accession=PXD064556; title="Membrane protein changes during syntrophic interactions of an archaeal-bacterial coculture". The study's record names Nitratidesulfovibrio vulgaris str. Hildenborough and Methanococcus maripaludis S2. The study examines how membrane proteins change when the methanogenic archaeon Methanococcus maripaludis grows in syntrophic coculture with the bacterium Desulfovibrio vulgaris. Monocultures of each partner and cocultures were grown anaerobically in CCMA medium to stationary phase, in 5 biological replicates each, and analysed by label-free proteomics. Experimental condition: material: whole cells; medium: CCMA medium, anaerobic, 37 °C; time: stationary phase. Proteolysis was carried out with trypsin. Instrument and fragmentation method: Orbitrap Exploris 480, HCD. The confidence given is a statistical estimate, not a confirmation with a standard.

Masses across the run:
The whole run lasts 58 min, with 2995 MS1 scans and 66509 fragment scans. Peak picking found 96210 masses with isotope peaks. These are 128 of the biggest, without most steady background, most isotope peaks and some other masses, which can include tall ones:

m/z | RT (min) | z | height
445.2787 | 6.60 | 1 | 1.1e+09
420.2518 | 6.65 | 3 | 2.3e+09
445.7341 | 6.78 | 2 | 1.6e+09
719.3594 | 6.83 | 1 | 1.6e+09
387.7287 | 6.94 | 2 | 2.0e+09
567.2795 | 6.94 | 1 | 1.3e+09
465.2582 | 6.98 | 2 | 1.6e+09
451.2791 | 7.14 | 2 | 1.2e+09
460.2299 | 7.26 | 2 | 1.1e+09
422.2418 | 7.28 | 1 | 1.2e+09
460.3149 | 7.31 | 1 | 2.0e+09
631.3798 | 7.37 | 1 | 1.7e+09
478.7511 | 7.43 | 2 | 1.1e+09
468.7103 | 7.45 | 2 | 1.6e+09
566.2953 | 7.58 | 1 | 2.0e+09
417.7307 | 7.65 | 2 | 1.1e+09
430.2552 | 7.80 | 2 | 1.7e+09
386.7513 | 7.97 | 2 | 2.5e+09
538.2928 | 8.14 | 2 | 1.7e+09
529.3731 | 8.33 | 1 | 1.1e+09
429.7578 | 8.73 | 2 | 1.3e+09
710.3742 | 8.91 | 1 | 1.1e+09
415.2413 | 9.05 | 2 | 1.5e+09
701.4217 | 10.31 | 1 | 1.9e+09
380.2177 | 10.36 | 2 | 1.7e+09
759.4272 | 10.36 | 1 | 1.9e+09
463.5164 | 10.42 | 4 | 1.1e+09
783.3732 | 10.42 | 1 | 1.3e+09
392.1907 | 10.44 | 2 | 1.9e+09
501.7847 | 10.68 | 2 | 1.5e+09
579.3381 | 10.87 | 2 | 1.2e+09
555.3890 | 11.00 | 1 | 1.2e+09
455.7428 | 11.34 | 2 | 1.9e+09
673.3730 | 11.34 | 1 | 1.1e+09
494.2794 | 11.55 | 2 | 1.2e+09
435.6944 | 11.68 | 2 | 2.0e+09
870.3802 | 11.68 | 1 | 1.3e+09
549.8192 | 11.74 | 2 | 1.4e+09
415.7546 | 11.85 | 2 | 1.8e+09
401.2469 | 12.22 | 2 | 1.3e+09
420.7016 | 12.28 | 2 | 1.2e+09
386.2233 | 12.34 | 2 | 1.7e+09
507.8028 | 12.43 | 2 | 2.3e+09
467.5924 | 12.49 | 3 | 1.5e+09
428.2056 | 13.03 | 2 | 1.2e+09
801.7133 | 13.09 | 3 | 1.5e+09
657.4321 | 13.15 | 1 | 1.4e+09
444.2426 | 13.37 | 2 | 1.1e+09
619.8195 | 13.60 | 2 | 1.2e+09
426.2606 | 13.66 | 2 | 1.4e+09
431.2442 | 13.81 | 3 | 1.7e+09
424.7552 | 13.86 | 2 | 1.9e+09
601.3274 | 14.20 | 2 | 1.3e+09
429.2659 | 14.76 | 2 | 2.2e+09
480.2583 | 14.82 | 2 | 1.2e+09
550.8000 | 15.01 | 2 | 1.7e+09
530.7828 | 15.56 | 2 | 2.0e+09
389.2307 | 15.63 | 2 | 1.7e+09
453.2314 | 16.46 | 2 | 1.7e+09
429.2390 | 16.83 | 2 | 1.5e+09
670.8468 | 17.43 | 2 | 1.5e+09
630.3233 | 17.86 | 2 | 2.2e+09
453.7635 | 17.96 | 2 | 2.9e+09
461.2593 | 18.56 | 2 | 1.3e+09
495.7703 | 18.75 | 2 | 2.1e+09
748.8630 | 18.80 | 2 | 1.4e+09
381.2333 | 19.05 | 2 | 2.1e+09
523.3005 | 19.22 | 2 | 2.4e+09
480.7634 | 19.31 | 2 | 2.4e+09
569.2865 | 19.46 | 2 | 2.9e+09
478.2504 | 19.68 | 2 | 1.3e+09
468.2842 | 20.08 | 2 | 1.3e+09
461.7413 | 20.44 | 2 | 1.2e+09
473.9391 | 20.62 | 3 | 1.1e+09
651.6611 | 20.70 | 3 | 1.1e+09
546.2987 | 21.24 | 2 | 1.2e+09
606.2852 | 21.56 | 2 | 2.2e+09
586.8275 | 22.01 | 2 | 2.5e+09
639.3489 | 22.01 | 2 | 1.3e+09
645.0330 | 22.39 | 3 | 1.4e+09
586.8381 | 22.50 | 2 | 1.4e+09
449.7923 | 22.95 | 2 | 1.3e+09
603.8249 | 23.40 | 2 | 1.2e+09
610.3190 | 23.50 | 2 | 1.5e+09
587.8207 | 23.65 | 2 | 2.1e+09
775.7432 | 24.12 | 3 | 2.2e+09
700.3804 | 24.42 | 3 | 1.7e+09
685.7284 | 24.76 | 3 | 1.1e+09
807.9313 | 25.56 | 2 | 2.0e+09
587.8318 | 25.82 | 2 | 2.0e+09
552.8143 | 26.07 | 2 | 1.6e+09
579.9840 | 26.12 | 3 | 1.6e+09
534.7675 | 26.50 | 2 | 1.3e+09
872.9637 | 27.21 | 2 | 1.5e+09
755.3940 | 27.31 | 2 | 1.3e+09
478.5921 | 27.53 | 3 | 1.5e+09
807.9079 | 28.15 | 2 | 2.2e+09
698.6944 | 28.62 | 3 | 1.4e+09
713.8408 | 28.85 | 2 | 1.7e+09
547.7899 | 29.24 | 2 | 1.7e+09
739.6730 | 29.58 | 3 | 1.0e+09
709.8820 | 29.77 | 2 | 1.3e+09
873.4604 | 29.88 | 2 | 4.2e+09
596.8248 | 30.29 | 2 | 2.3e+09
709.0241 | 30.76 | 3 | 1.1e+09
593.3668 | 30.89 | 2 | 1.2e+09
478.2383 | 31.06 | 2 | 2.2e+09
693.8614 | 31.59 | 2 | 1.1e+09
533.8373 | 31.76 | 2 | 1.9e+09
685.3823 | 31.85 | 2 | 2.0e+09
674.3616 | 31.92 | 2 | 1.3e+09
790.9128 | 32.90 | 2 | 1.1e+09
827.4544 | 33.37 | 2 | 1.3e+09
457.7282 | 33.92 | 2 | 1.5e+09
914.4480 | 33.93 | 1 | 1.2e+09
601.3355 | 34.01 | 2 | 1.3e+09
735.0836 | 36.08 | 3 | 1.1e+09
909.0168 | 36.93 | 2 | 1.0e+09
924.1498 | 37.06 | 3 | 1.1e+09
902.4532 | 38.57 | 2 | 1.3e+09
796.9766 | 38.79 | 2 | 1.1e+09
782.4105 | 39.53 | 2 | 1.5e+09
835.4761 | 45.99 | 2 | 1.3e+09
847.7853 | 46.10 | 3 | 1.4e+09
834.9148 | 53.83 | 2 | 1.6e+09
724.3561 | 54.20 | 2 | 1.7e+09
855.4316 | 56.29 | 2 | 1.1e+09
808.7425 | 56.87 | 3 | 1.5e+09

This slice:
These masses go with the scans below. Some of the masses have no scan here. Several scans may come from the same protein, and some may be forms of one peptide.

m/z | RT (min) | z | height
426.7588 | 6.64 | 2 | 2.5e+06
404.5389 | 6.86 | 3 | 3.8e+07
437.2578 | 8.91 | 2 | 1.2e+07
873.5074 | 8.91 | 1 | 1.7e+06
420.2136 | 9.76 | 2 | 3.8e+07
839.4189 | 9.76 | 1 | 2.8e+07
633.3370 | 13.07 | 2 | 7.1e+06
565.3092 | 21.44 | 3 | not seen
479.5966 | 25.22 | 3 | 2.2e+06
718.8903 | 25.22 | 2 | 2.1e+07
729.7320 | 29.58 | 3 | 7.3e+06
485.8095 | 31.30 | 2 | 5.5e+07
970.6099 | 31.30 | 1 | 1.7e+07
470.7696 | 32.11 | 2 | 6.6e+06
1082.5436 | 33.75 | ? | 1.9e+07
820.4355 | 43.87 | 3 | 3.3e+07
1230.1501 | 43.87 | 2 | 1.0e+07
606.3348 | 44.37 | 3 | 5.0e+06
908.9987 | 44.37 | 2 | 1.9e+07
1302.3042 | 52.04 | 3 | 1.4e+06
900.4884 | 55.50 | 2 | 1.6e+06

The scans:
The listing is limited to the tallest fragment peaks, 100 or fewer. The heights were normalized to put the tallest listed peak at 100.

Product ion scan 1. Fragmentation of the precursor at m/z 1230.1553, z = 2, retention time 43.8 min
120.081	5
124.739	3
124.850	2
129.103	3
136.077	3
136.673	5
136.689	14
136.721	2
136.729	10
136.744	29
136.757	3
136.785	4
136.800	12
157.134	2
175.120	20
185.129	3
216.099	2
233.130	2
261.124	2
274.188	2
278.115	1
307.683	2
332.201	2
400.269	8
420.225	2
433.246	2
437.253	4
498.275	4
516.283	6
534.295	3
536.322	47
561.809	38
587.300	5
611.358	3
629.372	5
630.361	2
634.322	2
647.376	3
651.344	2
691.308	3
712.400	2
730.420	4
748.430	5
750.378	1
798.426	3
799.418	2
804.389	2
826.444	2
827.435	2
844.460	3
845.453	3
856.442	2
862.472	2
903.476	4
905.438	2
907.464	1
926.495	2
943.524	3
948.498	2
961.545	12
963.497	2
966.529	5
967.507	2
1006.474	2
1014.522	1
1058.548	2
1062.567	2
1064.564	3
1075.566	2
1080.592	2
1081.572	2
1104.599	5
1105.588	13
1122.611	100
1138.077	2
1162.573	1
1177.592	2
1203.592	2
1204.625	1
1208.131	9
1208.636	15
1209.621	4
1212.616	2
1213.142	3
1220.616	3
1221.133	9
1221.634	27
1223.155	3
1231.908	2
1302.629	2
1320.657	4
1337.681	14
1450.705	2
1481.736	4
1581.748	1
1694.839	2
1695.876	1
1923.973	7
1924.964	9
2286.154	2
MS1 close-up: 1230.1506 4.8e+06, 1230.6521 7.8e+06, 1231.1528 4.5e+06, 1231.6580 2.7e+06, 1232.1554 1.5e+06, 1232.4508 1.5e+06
Peptide: ALFTTLTNVNFDPARFDVYVR
Confidence: 90%
Fragment matches: 120.081 = immonium F, 136.077 = immonium Y, 157.134 = a2, 175.120 = y1, 185.129 = b2, 216.099 = int. TN, 274.188 = y2, 332.201 = b3, 420.225 = y3-NH3, 433.246 = b4, 437.253 = y3, 516.283 = b5-H2O, 534.295 = b5, 536.322 = y4, 587.300 = int. PARFD, 629.372 = b6-H2O, 634.322 = y5-NH3, 647.376 = b6, 651.344 = y5, 730.420 = b7-H2O, 748.430 = b7, 798.426 = y6, 799.418 = y13++, 844.460 = b8-H2O, 845.453 = b8-NH3, 856.442 = y14++, 862.472 = b8, 943.524 = b9-H2O, 961.545 = b9, 963.497 = y16++, 1058.548 = b10-NH3, 1064.564 = y18++, 1075.566 = b10, 1104.599 = y9-H2O, 1105.588 = y9-NH3, 1122.611 = y9, 1138.077 = y19++, 1204.625 = b11-H2O, 1220.616 = y10-NH3, 1221.133 = prec-H2O++, 1221.634 = prec-NH3++, 1320.657 = b12-NH3, 1337.681 = b12, 1481.736 = y12-NH3, 1694.839 = y14-NH3, 1923.973 = b17, 1924.964 = b17 isotope

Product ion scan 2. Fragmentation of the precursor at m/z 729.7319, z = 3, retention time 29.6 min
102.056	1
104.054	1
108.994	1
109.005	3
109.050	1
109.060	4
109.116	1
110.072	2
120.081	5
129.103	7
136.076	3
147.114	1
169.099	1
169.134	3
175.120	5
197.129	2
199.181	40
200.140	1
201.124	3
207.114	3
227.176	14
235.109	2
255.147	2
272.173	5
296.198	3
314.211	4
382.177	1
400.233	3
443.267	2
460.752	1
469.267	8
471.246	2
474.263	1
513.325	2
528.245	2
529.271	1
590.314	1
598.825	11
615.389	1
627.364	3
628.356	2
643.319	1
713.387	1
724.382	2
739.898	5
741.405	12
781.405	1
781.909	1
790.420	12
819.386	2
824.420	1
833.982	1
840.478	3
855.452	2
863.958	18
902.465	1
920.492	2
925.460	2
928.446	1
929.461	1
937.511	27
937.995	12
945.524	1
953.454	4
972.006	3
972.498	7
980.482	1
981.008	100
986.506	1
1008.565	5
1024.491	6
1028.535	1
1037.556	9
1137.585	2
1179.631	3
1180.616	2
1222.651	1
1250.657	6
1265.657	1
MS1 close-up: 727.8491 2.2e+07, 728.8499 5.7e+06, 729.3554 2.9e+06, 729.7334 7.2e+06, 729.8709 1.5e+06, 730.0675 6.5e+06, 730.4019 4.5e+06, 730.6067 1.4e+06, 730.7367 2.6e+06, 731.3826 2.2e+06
Peptide: IISFFTGRQEAPVNNIQPR
Confidence: 99%
Fragment matches: 102.056 = immonium E, 120.081 = immonium F, 169.099 = int. AP, 169.134 = int. PV-CO, 175.120 = y1, 197.129 = int. PV, 199.181 = a2, 201.124 = int. IS, 207.114 = int. SF-CO, 227.176 = b2, 235.109 = int. SF, 255.147 = y2-NH3, 272.173 = y2, 296.198 = b3-H2O, 314.211 = b3, 382.177 = int. SFF, 400.233 = y3, 443.267 = b4-H2O, 460.752 = y8-NH3++, 469.267 = y8++, 590.314 = b10++, 627.364 = y5, 724.382 = y6-NH3, 739.898 = y13++, 741.405 = y6, 781.909 = y14-NH3++, 790.420 = y14++, 840.478 = y7, 855.452 = y15-NH3++, 863.958 = y15++, 920.492 = y8-NH3, 972.006 = y17-H2O++, 972.498 = y17-NH3++, 981.008 = y17++, 1008.565 = y9, 1028.535 = y18-H2O++, 1037.556 = y18++, 1179.631 = b10, 1250.657 = b11, 1265.657 = y11

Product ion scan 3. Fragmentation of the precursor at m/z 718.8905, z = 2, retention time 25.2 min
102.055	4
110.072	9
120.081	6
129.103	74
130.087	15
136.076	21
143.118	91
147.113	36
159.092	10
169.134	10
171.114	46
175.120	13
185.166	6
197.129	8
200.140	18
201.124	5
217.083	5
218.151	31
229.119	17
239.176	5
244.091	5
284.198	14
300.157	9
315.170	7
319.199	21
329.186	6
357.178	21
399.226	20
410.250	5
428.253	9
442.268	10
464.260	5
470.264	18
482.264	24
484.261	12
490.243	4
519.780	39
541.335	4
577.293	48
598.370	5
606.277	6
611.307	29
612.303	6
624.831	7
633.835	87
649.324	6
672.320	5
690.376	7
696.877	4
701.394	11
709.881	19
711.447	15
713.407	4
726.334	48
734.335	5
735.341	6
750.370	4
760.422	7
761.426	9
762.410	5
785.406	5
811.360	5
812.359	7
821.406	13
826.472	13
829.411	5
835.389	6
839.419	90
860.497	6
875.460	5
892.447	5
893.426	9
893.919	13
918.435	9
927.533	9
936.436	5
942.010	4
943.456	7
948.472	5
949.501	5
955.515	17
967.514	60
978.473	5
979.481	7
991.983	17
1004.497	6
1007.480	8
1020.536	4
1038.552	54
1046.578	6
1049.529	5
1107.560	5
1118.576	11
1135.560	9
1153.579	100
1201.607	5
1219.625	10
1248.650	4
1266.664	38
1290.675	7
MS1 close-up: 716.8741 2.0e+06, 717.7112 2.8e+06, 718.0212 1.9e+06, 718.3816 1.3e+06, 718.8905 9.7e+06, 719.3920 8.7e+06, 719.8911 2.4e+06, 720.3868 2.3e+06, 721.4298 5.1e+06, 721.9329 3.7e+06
Peptide: GIIDAKIDEYTAK
Confidence: 99%
Fragment matches: 102.055 = immonium E, 129.103 = y1-H2O, 130.087 = y1-NH3, 136.076 = immonium Y, 143.118 = a2, 147.113 = y1, 171.114 = b2, 200.140 = y2-H2O, 201.124 = y2-NH3, 218.151 = y2, 229.119 = int. ID, 284.198 = b3, 300.157 = int. IDA, 315.170 = int. DAK, 319.199 = y3, 399.226 = b4, 428.253 = int. IDAK, 442.268 = a5, 470.264 = b5, 482.264 = y4, 484.261 = y8++, 519.780 = y9++, 577.293 = y10++, 611.307 = y5, 624.831 = y11-H2O++, 633.835 = y11++, 690.376 = y12++, 709.881 = prec-H2O++, 711.447 = b7, 726.334 = y6, 821.406 = y7-H2O, 826.472 = b8, 839.419 = y7, 949.501 = y8-H2O, 955.515 = b9, 967.514 = y8, 1020.536 = y9-H2O, 1038.552 = y9, 1118.576 = b10, 1135.560 = y10-H2O, 1153.579 = y10, 1201.607 = b11-H2O, 1219.625 = b11, 1248.650 = y11-H2O, 1266.664 = y11, 1290.675 = b12

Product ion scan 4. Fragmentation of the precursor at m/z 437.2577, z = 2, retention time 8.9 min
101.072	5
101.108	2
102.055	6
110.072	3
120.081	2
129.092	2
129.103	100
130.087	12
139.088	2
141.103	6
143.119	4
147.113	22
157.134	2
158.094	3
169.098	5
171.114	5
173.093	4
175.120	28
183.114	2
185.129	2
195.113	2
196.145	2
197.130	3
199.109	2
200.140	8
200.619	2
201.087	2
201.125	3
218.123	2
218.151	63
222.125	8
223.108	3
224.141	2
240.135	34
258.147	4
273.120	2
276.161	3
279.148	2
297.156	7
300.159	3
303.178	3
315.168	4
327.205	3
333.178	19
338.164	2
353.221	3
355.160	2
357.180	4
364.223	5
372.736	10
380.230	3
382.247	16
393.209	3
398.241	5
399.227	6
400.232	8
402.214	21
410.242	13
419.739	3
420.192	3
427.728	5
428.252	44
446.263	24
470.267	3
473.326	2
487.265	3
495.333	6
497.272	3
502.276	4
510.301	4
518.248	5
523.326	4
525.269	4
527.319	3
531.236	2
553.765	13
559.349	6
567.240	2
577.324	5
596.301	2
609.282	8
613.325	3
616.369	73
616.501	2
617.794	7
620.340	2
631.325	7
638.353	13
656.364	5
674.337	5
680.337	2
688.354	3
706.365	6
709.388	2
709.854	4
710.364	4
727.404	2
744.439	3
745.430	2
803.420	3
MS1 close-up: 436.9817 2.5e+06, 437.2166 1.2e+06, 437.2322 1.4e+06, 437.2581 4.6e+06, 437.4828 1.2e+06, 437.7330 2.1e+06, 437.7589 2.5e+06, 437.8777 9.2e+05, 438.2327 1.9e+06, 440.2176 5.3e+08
Peptide: EKGIIDAK
Confidence: 99%
Fragment matches: 101.108 = immonium K, 102.055 = a1, 129.103 = y1-H2O, 130.087 = y1-NH3, 143.119 = int. GI-CO, 147.113 = y1, 171.114 = int. GI, 200.140 = y2-H2O, 201.125 = y2-NH3, 218.151 = y2, 240.135 = b2-H2O, 258.147 = b2, 297.156 = b3-H2O, 300.159 = int. IDA, 315.168 = b3, 333.178 = y3, 364.223 = y7-NH3++, 372.736 = y7++, 399.227 = int. GIID, 410.242 = b4-H2O, 428.252 = b4, 446.263 = y4, 523.326 = b5-H2O, 559.349 = y5, 616.369 = y6, 638.353 = b6-H2O, 656.364 = b6, 709.388 = b7-H2O, 727.404 = b7

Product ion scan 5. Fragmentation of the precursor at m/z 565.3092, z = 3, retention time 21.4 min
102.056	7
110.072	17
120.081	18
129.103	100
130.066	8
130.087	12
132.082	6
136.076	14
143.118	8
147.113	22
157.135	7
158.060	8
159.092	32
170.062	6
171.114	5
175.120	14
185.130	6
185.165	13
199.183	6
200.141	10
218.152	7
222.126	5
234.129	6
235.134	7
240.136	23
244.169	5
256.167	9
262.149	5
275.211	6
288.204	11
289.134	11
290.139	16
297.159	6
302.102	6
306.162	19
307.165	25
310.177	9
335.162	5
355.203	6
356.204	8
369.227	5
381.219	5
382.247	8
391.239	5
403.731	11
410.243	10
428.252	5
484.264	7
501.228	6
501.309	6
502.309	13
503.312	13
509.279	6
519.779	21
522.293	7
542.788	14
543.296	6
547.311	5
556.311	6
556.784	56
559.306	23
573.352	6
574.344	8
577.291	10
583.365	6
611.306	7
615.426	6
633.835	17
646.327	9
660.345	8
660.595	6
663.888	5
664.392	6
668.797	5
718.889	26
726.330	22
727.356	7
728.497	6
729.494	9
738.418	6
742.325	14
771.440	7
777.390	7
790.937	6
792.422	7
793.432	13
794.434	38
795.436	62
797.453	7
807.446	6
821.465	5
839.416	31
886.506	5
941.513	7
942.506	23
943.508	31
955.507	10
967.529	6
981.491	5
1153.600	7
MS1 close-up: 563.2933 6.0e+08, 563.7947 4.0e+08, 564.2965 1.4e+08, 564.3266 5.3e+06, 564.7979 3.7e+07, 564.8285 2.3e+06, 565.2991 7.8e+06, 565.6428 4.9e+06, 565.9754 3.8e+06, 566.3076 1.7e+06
Relative to scan 3, this peptide measures about 257.14 Da heavier. Shared peaks include scan 3's y2, y5, y6, y7, y8++, y9++, y10++ and y11++. Moved by the same mass: scan 3's b2 to 428.252 (b4 here).
Peptide: EKGIIDAKIDEYTAK
Confidence: 99%
Fragment matches: 102.056 = a1, 129.103 = y1-H2O, 130.087 = y1-NH3, 136.076 = immonium Y, 147.113 = y1, 200.141 = y2-H2O, 218.152 = y2, 240.136 = b2-H2O, 297.159 = b3-H2O, 355.203 = b7-H2O++, 410.243 = b4-H2O, 428.252 = b4, 484.264 = y8++, 519.779 = y9++, 522.293 = y14+++, 559.306 = prec-H2O+++, 577.291 = y10++, 611.306 = y5, 633.835 = y11++, 718.889 = y13++, 726.330 = y6, 839.416 = y7

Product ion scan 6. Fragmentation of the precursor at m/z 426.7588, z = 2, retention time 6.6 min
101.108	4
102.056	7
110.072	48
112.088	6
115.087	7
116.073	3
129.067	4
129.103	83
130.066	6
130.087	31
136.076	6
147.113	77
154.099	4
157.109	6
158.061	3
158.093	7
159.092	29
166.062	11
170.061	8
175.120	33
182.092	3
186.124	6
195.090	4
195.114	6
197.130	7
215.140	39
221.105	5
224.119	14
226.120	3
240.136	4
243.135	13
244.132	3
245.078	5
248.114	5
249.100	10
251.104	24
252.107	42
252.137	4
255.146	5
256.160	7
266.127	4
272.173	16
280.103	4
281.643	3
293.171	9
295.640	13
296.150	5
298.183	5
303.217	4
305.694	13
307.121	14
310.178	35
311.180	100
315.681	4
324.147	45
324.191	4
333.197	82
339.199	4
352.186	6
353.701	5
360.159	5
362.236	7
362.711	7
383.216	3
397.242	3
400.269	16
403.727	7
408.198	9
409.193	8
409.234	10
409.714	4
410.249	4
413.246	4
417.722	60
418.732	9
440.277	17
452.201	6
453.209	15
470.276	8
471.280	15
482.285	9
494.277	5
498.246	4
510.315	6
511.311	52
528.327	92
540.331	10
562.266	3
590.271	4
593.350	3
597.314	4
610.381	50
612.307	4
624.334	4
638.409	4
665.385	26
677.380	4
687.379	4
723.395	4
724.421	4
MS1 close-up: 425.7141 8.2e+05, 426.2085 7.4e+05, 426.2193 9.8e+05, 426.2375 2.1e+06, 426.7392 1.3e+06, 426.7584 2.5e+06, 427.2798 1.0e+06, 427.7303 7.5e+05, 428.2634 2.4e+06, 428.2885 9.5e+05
Peptide: EIVAHRK
Confidence: 99%
Fragment matches: 101.108 = immonium K, 102.056 = a1, 110.072 = immonium H, 112.088 = immonium R-NH3, 129.103 = y1-H2O, 130.087 = y1-NH3, 147.113 = y1, 215.140 = a2, 243.135 = b2, 256.160 = y4++, 303.217 = y2, 305.694 = y5++, 324.191 = b3-H2O, 353.701 = b6++, 362.236 = y6++, 413.246 = b4, 440.277 = y3, 511.311 = y4, 593.350 = y5-NH3, 610.381 = y5

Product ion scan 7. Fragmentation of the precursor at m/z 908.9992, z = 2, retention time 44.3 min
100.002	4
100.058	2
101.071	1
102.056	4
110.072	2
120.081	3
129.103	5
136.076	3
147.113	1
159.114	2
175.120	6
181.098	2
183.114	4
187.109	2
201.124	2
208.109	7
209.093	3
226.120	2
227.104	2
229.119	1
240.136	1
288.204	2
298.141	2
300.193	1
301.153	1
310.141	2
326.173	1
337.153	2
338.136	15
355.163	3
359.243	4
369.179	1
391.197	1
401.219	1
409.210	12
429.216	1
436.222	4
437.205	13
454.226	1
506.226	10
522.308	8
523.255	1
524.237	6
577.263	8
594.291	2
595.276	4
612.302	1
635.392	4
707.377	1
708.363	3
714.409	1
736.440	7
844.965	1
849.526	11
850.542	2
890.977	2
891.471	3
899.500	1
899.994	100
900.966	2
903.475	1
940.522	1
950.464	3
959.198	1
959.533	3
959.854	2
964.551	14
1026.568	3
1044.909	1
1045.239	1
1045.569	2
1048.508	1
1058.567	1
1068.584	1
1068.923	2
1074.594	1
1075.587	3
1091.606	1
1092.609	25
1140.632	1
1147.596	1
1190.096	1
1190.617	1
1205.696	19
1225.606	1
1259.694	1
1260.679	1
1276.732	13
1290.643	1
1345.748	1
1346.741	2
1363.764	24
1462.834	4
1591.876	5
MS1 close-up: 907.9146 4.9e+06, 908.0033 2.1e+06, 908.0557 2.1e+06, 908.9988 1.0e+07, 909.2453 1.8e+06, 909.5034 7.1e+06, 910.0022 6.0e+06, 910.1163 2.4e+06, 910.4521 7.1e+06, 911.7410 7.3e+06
Peptide: QPEVSALQDLTIYALR
Confidence: 99%
Fragment matches: 101.071 = a1, 102.056 = immonium E, 136.076 = immonium Y, 159.114 = int. VS-CO, 175.120 = y1, 187.109 = int. VS, 201.124 = int. EV-CO, 208.109 = b2-H2O, 209.093 = b2-NH3, 226.120 = b2, 227.104 = int. PE, 229.119 = int. EV, 288.204 = y2, 326.173 = int. PEV, 337.153 = b3-H2O, 338.136 = b3-NH3, 355.163 = b3, 359.243 = y3, 436.222 = b4-H2O, 437.205 = b4-NH3, 522.308 = y4, 523.255 = b5-H2O, 524.237 = b5-NH3, 594.291 = b6-H2O, 595.276 = b6-NH3, 612.302 = b6, 635.392 = y5, 707.377 = b7-H2O, 708.363 = b7-NH3, 736.440 = y6, 844.965 = y15++, 849.526 = y7, 899.994 = prec-H2O++, 950.464 = b9-H2O, 964.551 = y8, 1074.594 = y9-H2O, 1075.587 = y9-NH3, 1092.609 = y9, 1205.696 = y10, 1276.732 = y11, 1345.748 = y12-H2O, 1346.741 = y12-NH3, 1363.764 = y12, 1462.834 = y13, 1591.876 = y14

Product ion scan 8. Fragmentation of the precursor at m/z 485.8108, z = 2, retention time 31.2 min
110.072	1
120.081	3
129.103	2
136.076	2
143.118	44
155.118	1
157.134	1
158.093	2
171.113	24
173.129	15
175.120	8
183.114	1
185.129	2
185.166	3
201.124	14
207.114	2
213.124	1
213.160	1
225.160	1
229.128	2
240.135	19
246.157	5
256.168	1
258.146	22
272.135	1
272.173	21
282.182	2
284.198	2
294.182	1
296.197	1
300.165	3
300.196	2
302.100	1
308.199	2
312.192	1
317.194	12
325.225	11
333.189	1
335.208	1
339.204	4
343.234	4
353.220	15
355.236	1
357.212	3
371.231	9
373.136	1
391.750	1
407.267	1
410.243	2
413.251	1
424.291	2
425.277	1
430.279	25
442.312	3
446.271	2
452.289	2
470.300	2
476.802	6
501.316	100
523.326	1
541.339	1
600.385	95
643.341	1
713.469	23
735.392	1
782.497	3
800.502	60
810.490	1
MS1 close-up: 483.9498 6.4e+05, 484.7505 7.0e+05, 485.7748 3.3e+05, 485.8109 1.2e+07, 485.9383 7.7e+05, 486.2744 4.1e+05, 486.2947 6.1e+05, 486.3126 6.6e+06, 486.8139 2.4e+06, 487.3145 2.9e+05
Peptide: GLSLVALAAR
Confidence: 99%
Fragment matches: 143.118 = a2, 157.134 = int. AL-CO, 158.093 = y1-NH3, 171.113 = b2, 173.129 = int. LS-CO, 175.120 = y1, 183.114 = int. LS-H2O, 185.129 = int. AL, 185.166 = int. LV-CO, 201.124 = int. LS, 213.160 = int. LV, 229.128 = y2-NH3, 240.135 = b3-H2O, 246.157 = y2, 256.168 = int. ALA, 258.146 = b3, 282.182 = int. SLV-H2O, 284.198 = int. LVA, 300.165 = y3-NH3, 300.196 = int. SLV, 317.194 = y3, 343.234 = a4, 353.220 = b4-H2O, 355.236 = int. VALA, 371.231 = b4, 391.750 = y8-H2O++, 413.251 = y4-NH3, 430.279 = y4, 452.289 = b5-H2O, 470.300 = b5, 476.802 = prec-H2O++, 501.316 = y5, 523.326 = b6-H2O, 541.339 = b6, 600.385 = y6, 713.469 = y7, 782.497 = y8-H2O, 800.502 = y8

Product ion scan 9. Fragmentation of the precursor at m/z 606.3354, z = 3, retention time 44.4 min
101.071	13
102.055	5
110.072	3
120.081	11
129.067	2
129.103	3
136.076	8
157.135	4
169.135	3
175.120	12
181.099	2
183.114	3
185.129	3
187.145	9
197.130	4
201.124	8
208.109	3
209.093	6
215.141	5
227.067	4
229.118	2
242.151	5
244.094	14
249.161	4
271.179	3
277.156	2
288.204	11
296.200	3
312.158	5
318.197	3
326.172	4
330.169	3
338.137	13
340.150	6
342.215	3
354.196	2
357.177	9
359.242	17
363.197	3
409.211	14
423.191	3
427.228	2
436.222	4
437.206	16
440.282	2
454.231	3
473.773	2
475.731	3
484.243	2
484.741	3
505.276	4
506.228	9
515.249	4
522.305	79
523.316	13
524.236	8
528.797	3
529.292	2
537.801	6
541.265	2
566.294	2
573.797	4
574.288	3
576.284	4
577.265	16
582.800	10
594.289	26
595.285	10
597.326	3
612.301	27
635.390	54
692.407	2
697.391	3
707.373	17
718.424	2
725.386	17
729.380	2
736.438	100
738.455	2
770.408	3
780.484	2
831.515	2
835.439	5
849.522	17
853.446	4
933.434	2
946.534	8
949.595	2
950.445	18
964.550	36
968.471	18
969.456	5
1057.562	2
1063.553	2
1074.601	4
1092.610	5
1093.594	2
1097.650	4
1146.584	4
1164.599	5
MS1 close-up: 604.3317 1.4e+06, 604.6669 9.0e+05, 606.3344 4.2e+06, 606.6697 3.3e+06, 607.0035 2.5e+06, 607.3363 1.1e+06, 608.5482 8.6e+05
The same neutral mass as scan 7, in a different charge state and at about the same time. The peaks in common include that scan's y2, y3, y4, y5, y6, y7, y8 and y9.
Peptide: QPEVSALQDLTIYALR
Confidence: 99%
Fragment matches: 101.071 = a1, 102.055 = immonium E, 136.076 = immonium Y, 157.135 = int. AL-CO, 175.120 = y1, 185.129 = int. AL, 187.145 = int. LT-CO, 197.130 = int. LT-H2O, 201.124 = int. EV-CO, 208.109 = b2-H2O, 209.093 = b2-NH3, 215.141 = int. LT, 229.118 = int. EV, 242.151 = int. LQ, 244.094 = int. QD, 249.161 = int. IY-CO, 271.179 = y2-NH3, 277.156 = int. IY, 288.204 = y2, 312.158 = int. DLT-H2O, 318.197 = y5++, 326.172 = int. PEV, 330.169 = int. DLT, 338.137 = b3-NH3, 342.215 = y3-NH3, 357.177 = int. LQD, 359.242 = y3, 436.222 = b4-H2O, 437.206 = b4-NH3, 454.231 = b4, 473.773 = y8-H2O++, 484.243 = int. PEVSA, 505.276 = y4-NH3, 522.305 = y4, 524.236 = b5-NH3, 537.801 = y9-H2O++, 541.265 = b5, 594.289 = b6-H2O, 597.326 = int. PEVSAL, 612.301 = b6, 635.390 = y5, 697.391 = a7, 707.373 = b7-H2O, 718.424 = y6-H2O, 725.386 = b7, 736.438 = y6, 831.515 = y7-H2O, 835.439 = b8-H2O, 849.522 = y7, 853.446 = b8, 946.534 = y8-H2O, 964.550 = y8, 968.471 = b9, 1063.553 = b10-H2O, 1074.601 = y9-H2O, 1092.610 = y9, 1164.599 = b11-H2O

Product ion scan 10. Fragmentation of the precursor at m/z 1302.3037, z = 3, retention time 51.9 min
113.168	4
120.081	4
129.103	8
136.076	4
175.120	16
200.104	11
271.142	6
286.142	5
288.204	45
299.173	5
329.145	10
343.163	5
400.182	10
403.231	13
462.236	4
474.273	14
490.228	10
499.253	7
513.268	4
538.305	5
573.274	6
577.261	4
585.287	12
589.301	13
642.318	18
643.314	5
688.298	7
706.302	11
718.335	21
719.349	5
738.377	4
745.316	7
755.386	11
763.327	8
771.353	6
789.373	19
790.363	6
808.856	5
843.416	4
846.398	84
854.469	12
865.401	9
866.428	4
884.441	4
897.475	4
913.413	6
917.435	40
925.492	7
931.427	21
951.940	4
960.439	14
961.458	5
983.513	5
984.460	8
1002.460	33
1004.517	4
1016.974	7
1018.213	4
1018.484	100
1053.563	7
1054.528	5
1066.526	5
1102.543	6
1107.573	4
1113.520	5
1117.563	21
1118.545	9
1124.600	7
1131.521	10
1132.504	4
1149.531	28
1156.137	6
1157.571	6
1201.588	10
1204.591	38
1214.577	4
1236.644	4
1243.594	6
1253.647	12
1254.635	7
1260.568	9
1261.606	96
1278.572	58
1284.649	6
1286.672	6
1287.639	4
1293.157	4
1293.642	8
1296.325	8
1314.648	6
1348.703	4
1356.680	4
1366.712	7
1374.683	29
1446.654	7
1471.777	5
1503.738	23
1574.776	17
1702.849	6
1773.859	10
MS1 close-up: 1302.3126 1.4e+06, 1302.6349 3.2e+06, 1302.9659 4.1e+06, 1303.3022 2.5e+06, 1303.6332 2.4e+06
Peptide: AGVDFSEGPAAFEPASTLDGLVAQAEIGSVTAGAEDADIR
Confidence: 99%
Fragment matches: 120.081 = immonium F, 175.120 = y1, 200.104 = int. AQ, 271.142 = int. AQA, 286.142 = y5-H2O++, 288.204 = y2, 299.173 = int. VAQ, 329.145 = int. QAE, 343.163 = b4, 400.182 = int. AQAE, 403.231 = y3, 462.236 = a5, 474.273 = y4, 490.228 = b5, 577.261 = b6, 585.287 = int. PASTLD, 589.301 = y5, 688.298 = b7-H2O, 706.302 = b7, 718.335 = y6, 745.316 = b8-H2O, 763.327 = b8, 771.353 = y7-H2O, 789.373 = y7, 843.416 = y17-NH3++, 846.398 = y8, 913.413 = b10-H2O, 917.435 = y9, 931.427 = b10, 984.460 = b11-H2O, 1002.460 = b11, 1018.484 = y10, 1117.563 = y11, 1131.521 = b12-H2O, 1149.531 = b12, 1204.591 = y12, 1243.594 = y13-H2O, 1260.568 = b13-H2O, 1261.606 = y13, 1278.572 = b13, 1356.680 = y14-H2O, 1374.683 = y14, 1446.654 = b15, 1503.738 = y15, 1574.776 = y16, 1702.849 = y17, 1773.859 = y18

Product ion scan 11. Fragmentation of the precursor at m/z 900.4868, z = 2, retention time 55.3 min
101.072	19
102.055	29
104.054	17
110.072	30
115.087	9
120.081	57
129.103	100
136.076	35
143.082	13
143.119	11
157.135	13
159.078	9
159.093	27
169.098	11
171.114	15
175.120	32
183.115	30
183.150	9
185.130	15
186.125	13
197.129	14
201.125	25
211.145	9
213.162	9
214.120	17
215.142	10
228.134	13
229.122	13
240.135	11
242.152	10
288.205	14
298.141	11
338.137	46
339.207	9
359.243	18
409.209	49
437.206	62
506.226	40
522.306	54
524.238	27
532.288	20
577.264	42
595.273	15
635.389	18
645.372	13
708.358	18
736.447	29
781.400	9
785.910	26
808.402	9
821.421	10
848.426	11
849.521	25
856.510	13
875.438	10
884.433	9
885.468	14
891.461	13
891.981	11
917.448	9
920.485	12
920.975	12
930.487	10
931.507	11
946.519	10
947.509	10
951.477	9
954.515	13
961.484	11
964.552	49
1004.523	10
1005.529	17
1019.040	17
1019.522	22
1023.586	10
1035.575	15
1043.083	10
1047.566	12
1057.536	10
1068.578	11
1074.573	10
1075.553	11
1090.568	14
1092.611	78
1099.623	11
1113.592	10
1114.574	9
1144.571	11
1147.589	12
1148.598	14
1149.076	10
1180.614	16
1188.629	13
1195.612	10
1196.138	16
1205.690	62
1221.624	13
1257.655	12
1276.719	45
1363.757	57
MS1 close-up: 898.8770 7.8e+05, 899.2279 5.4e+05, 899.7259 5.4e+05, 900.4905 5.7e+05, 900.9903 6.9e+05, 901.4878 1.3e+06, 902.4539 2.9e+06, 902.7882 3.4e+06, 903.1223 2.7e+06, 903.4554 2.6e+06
Relative to scan 7, the neutral mass is about 17.02 Da lighter. Recurring here: that scan's y5, y6, y7, y8, y9, y10, y11 and y12. Moved by the same mass: scan 7's b3 to 338.137, b6 to 595.273.
Peptide: (-17.03)-QPEVSALQDLTIYALR
Confidence: 99%
Fragment matches: 101.072 = immonium Q, 102.055 = immonium E, 136.076 = immonium Y, 157.135 = int. AL-CO, 159.078 = int. SA, 175.120 = y1, 185.130 = int. AL, 197.129 = int. LT-H2O, 215.142 = int. LT, 242.152 = int. LQ, 288.205 = y2, 338.137 = b3, 359.243 = y3, 409.209 = a4, 437.206 = b4, 506.226 = b5-H2O, 522.306 = y4, 524.238 = b5, 577.264 = b6-H2O, 595.273 = b6, 635.389 = y5, 708.358 = b7, 736.447 = y6, 849.521 = y7, 891.981 = prec-NH3++, 947.509 = y8-NH3, 964.552 = y8, 1092.611 = y9, 1147.589 = b11-H2O, 1148.598 = b11-H2O isotope, 1205.690 = y10, 1276.719 = y11, 1363.757 = y12

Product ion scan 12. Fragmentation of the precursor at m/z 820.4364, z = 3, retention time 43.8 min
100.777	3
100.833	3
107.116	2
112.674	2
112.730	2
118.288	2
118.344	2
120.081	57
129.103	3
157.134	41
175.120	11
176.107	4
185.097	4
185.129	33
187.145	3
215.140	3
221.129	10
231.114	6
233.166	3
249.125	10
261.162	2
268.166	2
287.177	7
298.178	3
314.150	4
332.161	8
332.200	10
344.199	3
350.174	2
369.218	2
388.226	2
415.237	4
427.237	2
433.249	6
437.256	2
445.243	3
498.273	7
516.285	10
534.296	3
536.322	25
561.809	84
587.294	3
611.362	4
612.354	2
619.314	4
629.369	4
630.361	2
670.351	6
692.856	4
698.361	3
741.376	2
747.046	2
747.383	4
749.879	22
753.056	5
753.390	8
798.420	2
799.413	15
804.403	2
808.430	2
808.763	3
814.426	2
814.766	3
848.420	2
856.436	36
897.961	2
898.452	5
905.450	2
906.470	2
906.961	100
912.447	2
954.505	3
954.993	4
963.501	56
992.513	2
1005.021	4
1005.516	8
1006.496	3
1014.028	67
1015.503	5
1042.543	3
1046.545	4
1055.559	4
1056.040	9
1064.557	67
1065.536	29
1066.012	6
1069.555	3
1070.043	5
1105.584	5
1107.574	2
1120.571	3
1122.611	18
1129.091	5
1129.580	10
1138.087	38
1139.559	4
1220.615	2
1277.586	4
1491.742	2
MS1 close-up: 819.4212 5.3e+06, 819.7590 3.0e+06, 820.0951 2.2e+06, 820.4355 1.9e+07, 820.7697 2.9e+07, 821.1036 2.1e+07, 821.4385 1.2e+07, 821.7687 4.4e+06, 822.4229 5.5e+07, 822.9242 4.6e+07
Same neutral mass as scan 1, at another charge and at about the same time. Recurring here: scan 1's y4, y6, y9, y13++, y14++, y16++, y18++ and y19++.
Peptide: ALFTTLTNVNFDPARFDVYVR
Confidence: 99%
Fragment matches: 120.081 = immonium F, 157.134 = a2, 175.120 = y1, 185.129 = b2, 187.145 = int. TL-CO, 215.140 = int. TL, 221.129 = int. FT-CO, 231.114 = int. FT-H2O, 233.166 = int. LF-CO, 249.125 = int. FT, 261.162 = int. LF, 332.161 = int. FTT-H2O, 332.200 = b3, 350.174 = int. FTT, 415.237 = b4-H2O, 433.249 = b4, 437.256 = y3, 516.285 = b5-H2O, 534.296 = b5, 536.322 = y4, 561.809 = y9++, 587.294 = int. PARFD, 629.369 = b6-H2O, 692.856 = y11++, 749.879 = y12++, 798.420 = y6, 799.413 = y13++, 814.426 = prec-H2O+++, 814.766 = prec-NH3+++, 856.436 = y14++, 897.961 = y15-H2O++, 898.452 = y15-NH3++, 906.961 = y15++, 954.993 = y16-NH3++, 963.501 = y16++, 1005.021 = y17-H2O++, 1005.516 = y17-NH3++, 1014.028 = y17++, 1056.040 = y18-NH3++, 1064.557 = y18++, 1105.584 = y9-NH3, 1122.611 = y9, 1129.091 = y19-H2O++, 1129.580 = y19-NH3++, 1138.087 = y19++, 1220.615 = y10-NH3

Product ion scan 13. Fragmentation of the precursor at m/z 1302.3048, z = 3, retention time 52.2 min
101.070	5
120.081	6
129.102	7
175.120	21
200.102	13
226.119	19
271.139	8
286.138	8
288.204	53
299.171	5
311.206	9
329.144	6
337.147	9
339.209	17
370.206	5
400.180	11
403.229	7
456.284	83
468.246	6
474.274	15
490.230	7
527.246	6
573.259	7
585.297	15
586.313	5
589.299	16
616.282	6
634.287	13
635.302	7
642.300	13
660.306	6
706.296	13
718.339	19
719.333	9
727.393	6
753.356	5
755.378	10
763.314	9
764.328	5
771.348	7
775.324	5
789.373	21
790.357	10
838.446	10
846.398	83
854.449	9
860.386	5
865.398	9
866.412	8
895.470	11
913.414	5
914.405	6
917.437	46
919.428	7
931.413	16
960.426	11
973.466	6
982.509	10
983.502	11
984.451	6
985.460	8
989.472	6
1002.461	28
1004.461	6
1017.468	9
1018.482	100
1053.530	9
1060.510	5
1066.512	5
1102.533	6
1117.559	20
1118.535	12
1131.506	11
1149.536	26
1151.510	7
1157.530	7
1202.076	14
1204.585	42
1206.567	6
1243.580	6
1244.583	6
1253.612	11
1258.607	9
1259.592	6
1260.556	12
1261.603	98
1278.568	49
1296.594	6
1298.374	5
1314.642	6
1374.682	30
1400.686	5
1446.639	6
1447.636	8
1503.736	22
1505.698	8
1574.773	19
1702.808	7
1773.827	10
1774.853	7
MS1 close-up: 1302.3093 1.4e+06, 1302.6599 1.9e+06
The same precursor as scan 10 and at about the same time. The peaks in common include that scan's y10, y11, y12, y13, y14, y15, y16 and y18.
Peptide: AGVDFSEGPAAFEPASTLDGLVAQAEIGSVTAGAEDADIR
Confidence: 99%
Fragment matches: 101.070 = a2, 120.081 = immonium F, 175.120 = y1, 200.102 = int. AQ, 226.119 = int. GPA, 271.139 = int. AQA, 286.138 = int. LDG, 288.204 = y2, 299.171 = int. VAQ, 329.144 = int. QAE, 403.229 = y3, 474.274 = y4, 490.230 = b5, 589.299 = y5, 706.296 = b7, 718.339 = y6, 763.314 = b8, 771.348 = y7-H2O, 789.373 = y7, 846.398 = y8, 860.386 = b9, 913.414 = b10-H2O, 917.437 = y9, 931.413 = b10, 984.451 = b11-H2O, 1002.461 = b11, 1018.482 = y10, 1117.559 = y11, 1131.506 = b12-H2O, 1149.536 = b12, 1204.585 = y12, 1243.580 = y13-H2O, 1244.583 = y13-NH3, 1260.556 = b13-H2O, 1261.603 = y13, 1278.568 = b13, 1374.682 = y14, 1446.639 = b15, 1447.636 = b15 isotope, 1503.736 = y15, 1574.773 = y16, 1702.808 = y17, 1773.827 = y18

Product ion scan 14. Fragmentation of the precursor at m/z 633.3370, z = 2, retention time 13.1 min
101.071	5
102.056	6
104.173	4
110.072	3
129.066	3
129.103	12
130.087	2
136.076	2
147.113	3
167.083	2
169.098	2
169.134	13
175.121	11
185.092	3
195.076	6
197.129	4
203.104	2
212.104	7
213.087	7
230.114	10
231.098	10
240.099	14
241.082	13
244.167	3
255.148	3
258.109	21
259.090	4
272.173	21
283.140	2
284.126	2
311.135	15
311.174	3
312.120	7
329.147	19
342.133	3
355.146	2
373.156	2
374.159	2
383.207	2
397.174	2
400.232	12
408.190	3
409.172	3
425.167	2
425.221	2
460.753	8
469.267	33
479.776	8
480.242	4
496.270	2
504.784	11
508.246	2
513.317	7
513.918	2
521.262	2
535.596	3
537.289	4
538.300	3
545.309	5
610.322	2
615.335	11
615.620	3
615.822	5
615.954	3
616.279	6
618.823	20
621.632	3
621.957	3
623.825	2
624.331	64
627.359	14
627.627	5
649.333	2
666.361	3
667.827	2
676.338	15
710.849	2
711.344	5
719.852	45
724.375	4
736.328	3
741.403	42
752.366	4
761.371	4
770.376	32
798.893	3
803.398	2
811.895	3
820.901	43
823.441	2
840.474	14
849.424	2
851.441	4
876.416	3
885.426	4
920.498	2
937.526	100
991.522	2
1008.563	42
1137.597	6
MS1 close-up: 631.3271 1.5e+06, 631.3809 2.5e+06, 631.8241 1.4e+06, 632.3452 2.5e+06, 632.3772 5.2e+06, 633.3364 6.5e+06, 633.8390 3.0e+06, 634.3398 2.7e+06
Relative to scan 2, the neutral mass is about 921.51 Da lighter. Shared peaks include scan 2's y1, y2, y3, y5, y6, y7, y8++ and y9. Moved by the same mass: that scan's b10 to 258.109 (b2 here), b11 to 329.147 (b3 here).
Peptide: QEAPVNNIQPR
Confidence: 99%
Fragment matches: 101.071 = a1, 102.056 = immonium E, 169.098 = int. AP, 169.134 = int. PV-CO, 175.121 = y1, 197.129 = int. PV, 230.114 = a2, 240.099 = b2-H2O, 241.082 = b2-NH3, 255.148 = y2-NH3, 258.109 = b2, 272.173 = y2, 311.135 = b3-H2O, 311.174 = int. PVN, 312.120 = b3-NH3, 329.147 = b3, 383.207 = y3-NH3, 400.232 = y3, 408.190 = b4-H2O, 409.172 = b4-NH3, 460.753 = y8-NH3++, 469.267 = y8++, 496.270 = y9-NH3++, 504.784 = y9++, 508.246 = b5-NH3, 513.317 = y4, 538.300 = int. PVNNI, 624.331 = prec-H2O++, 627.359 = y5, 666.361 = int. PVNNIQ, 724.375 = y6-NH3, 736.328 = b7-NH3, 741.403 = y6, 823.441 = y7-NH3, 840.474 = y7, 920.498 = y8-NH3, 937.526 = y8, 1008.563 = y9, 1137.597 = y10

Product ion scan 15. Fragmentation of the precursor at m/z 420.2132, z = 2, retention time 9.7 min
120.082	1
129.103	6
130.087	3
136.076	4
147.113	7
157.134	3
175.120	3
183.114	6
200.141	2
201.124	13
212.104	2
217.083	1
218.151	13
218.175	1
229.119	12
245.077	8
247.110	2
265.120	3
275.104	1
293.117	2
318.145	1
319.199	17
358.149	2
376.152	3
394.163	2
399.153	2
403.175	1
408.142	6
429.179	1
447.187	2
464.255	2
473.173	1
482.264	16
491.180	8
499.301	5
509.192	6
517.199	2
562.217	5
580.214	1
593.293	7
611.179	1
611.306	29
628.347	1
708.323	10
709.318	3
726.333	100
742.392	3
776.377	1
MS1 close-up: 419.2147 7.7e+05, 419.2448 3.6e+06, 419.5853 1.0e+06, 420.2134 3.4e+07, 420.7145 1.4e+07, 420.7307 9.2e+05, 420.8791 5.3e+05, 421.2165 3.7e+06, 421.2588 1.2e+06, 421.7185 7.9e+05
Relative to scan 3, this peptide measures about 597.35 Da lighter. Shared peaks include that scan's y1, y2, y3, y4, y5 and y6. Shifted by that mass: scan 3's b8 to 229.119 (b2 here).
Peptide: IDEYTAK
Confidence: 99%
Fragment matches: 129.103 = y1-H2O, 130.087 = y1-NH3, 136.076 = immonium Y, 147.113 = y1, 200.141 = y2-H2O, 201.124 = a2, 217.083 = int. DE-CO, 218.151 = y2, 229.119 = b2, 245.077 = int. DE, 247.110 = int. YT-H2O, 265.120 = int. YT, 275.104 = int. EY-H2O, 293.117 = int. EY, 319.199 = y3, 376.152 = int. EYT-H2O, 394.163 = int. EYT, 408.142 = int. DEY, 464.255 = y4-H2O, 482.264 = y4, 509.192 = int. DEYT, 593.293 = y5-H2O, 611.306 = y5, 708.323 = y6-H2O, 726.333 = y6

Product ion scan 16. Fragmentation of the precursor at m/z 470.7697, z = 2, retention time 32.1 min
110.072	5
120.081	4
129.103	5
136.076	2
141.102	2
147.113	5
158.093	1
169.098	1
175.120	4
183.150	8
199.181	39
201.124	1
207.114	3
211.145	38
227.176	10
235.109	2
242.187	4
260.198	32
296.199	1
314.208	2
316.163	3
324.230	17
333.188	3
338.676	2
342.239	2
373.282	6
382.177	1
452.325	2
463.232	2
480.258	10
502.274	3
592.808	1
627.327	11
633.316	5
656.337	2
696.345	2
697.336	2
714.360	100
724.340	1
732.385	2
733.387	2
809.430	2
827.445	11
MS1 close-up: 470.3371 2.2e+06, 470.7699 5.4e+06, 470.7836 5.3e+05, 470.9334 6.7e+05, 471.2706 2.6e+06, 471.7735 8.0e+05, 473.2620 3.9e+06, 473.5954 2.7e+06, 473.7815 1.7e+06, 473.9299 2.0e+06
Compared with scan 2, this peptide measures about 1246.65 Da lighter. Shared peaks include that scan's b2, b3 and y1.
Peptide: IISFFTGR
Confidence: 99%
Fragment matches: 120.081 = immonium F, 158.093 = y1-NH3, 175.120 = y1, 199.181 = a2, 201.124 = int. IS, 207.114 = int. SF-CO, 227.176 = b2, 235.109 = int. SF, 296.199 = b3-H2O, 314.208 = b3, 316.163 = y3-NH3, 333.188 = y3, 382.177 = int. SFF, 463.232 = y4-NH3, 480.258 = y4, 627.327 = y5, 696.345 = y6-H2O, 697.336 = y6-NH3, 714.360 = y6, 809.430 = y7-H2O, 827.445 = y7

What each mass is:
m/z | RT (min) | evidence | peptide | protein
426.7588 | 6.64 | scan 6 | EIVAHRK | hcp
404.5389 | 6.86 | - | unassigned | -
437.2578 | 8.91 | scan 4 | EKGIIDAK | hcp
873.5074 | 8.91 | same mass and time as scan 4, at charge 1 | EKGIIDAK | hcp
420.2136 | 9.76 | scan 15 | IDEYTAK | hcp
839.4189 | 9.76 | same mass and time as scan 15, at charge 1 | IDEYTAK | hcp
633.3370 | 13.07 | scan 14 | QEAPVNNIQPR | hcp
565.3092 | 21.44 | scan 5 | EKGIIDAKIDEYTAK | hcp
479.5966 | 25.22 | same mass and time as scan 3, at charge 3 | GIIDAKIDEYTAK | hcp
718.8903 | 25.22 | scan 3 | GIIDAKIDEYTAK | hcp
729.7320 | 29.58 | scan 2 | IISFFTGRQEAPVNNIQPR | hcp
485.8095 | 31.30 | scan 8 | GLSLVALAAR | hcp
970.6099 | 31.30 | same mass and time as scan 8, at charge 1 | GLSLVALAAR | hcp
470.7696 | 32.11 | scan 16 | IISFFTGR | hcp
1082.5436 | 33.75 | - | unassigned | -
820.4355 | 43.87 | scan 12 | ALFTTLTNVNFDPARFDVYVR | hcp
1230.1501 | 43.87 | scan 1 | ALFTTLTNVNFDPARFDVYVR | hcp
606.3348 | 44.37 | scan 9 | QPEVSALQDLTIYALR | hcp
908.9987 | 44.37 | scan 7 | QPEVSALQDLTIYALR | hcp
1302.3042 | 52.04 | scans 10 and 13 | AGVDFSEGPAAFEPASTLDGLVAQAEIGSVTAGAEDADIR | hcp
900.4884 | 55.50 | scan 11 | (-17.03)-QPEVSALQDLTIYALR | hcp

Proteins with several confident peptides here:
- Scans 1, 2, 3, 4, 5, 6, 7, 8, 9, 10, 11, 12, 13, 14, 15 and 16: 12 peptides of Hydroxylamine reductase (hcp, A0A0H3A6S9, Nitratidesulfovibrio vulgaris). These scans cover residues 6-24, 53-121 and 127-166 of its 566 residues.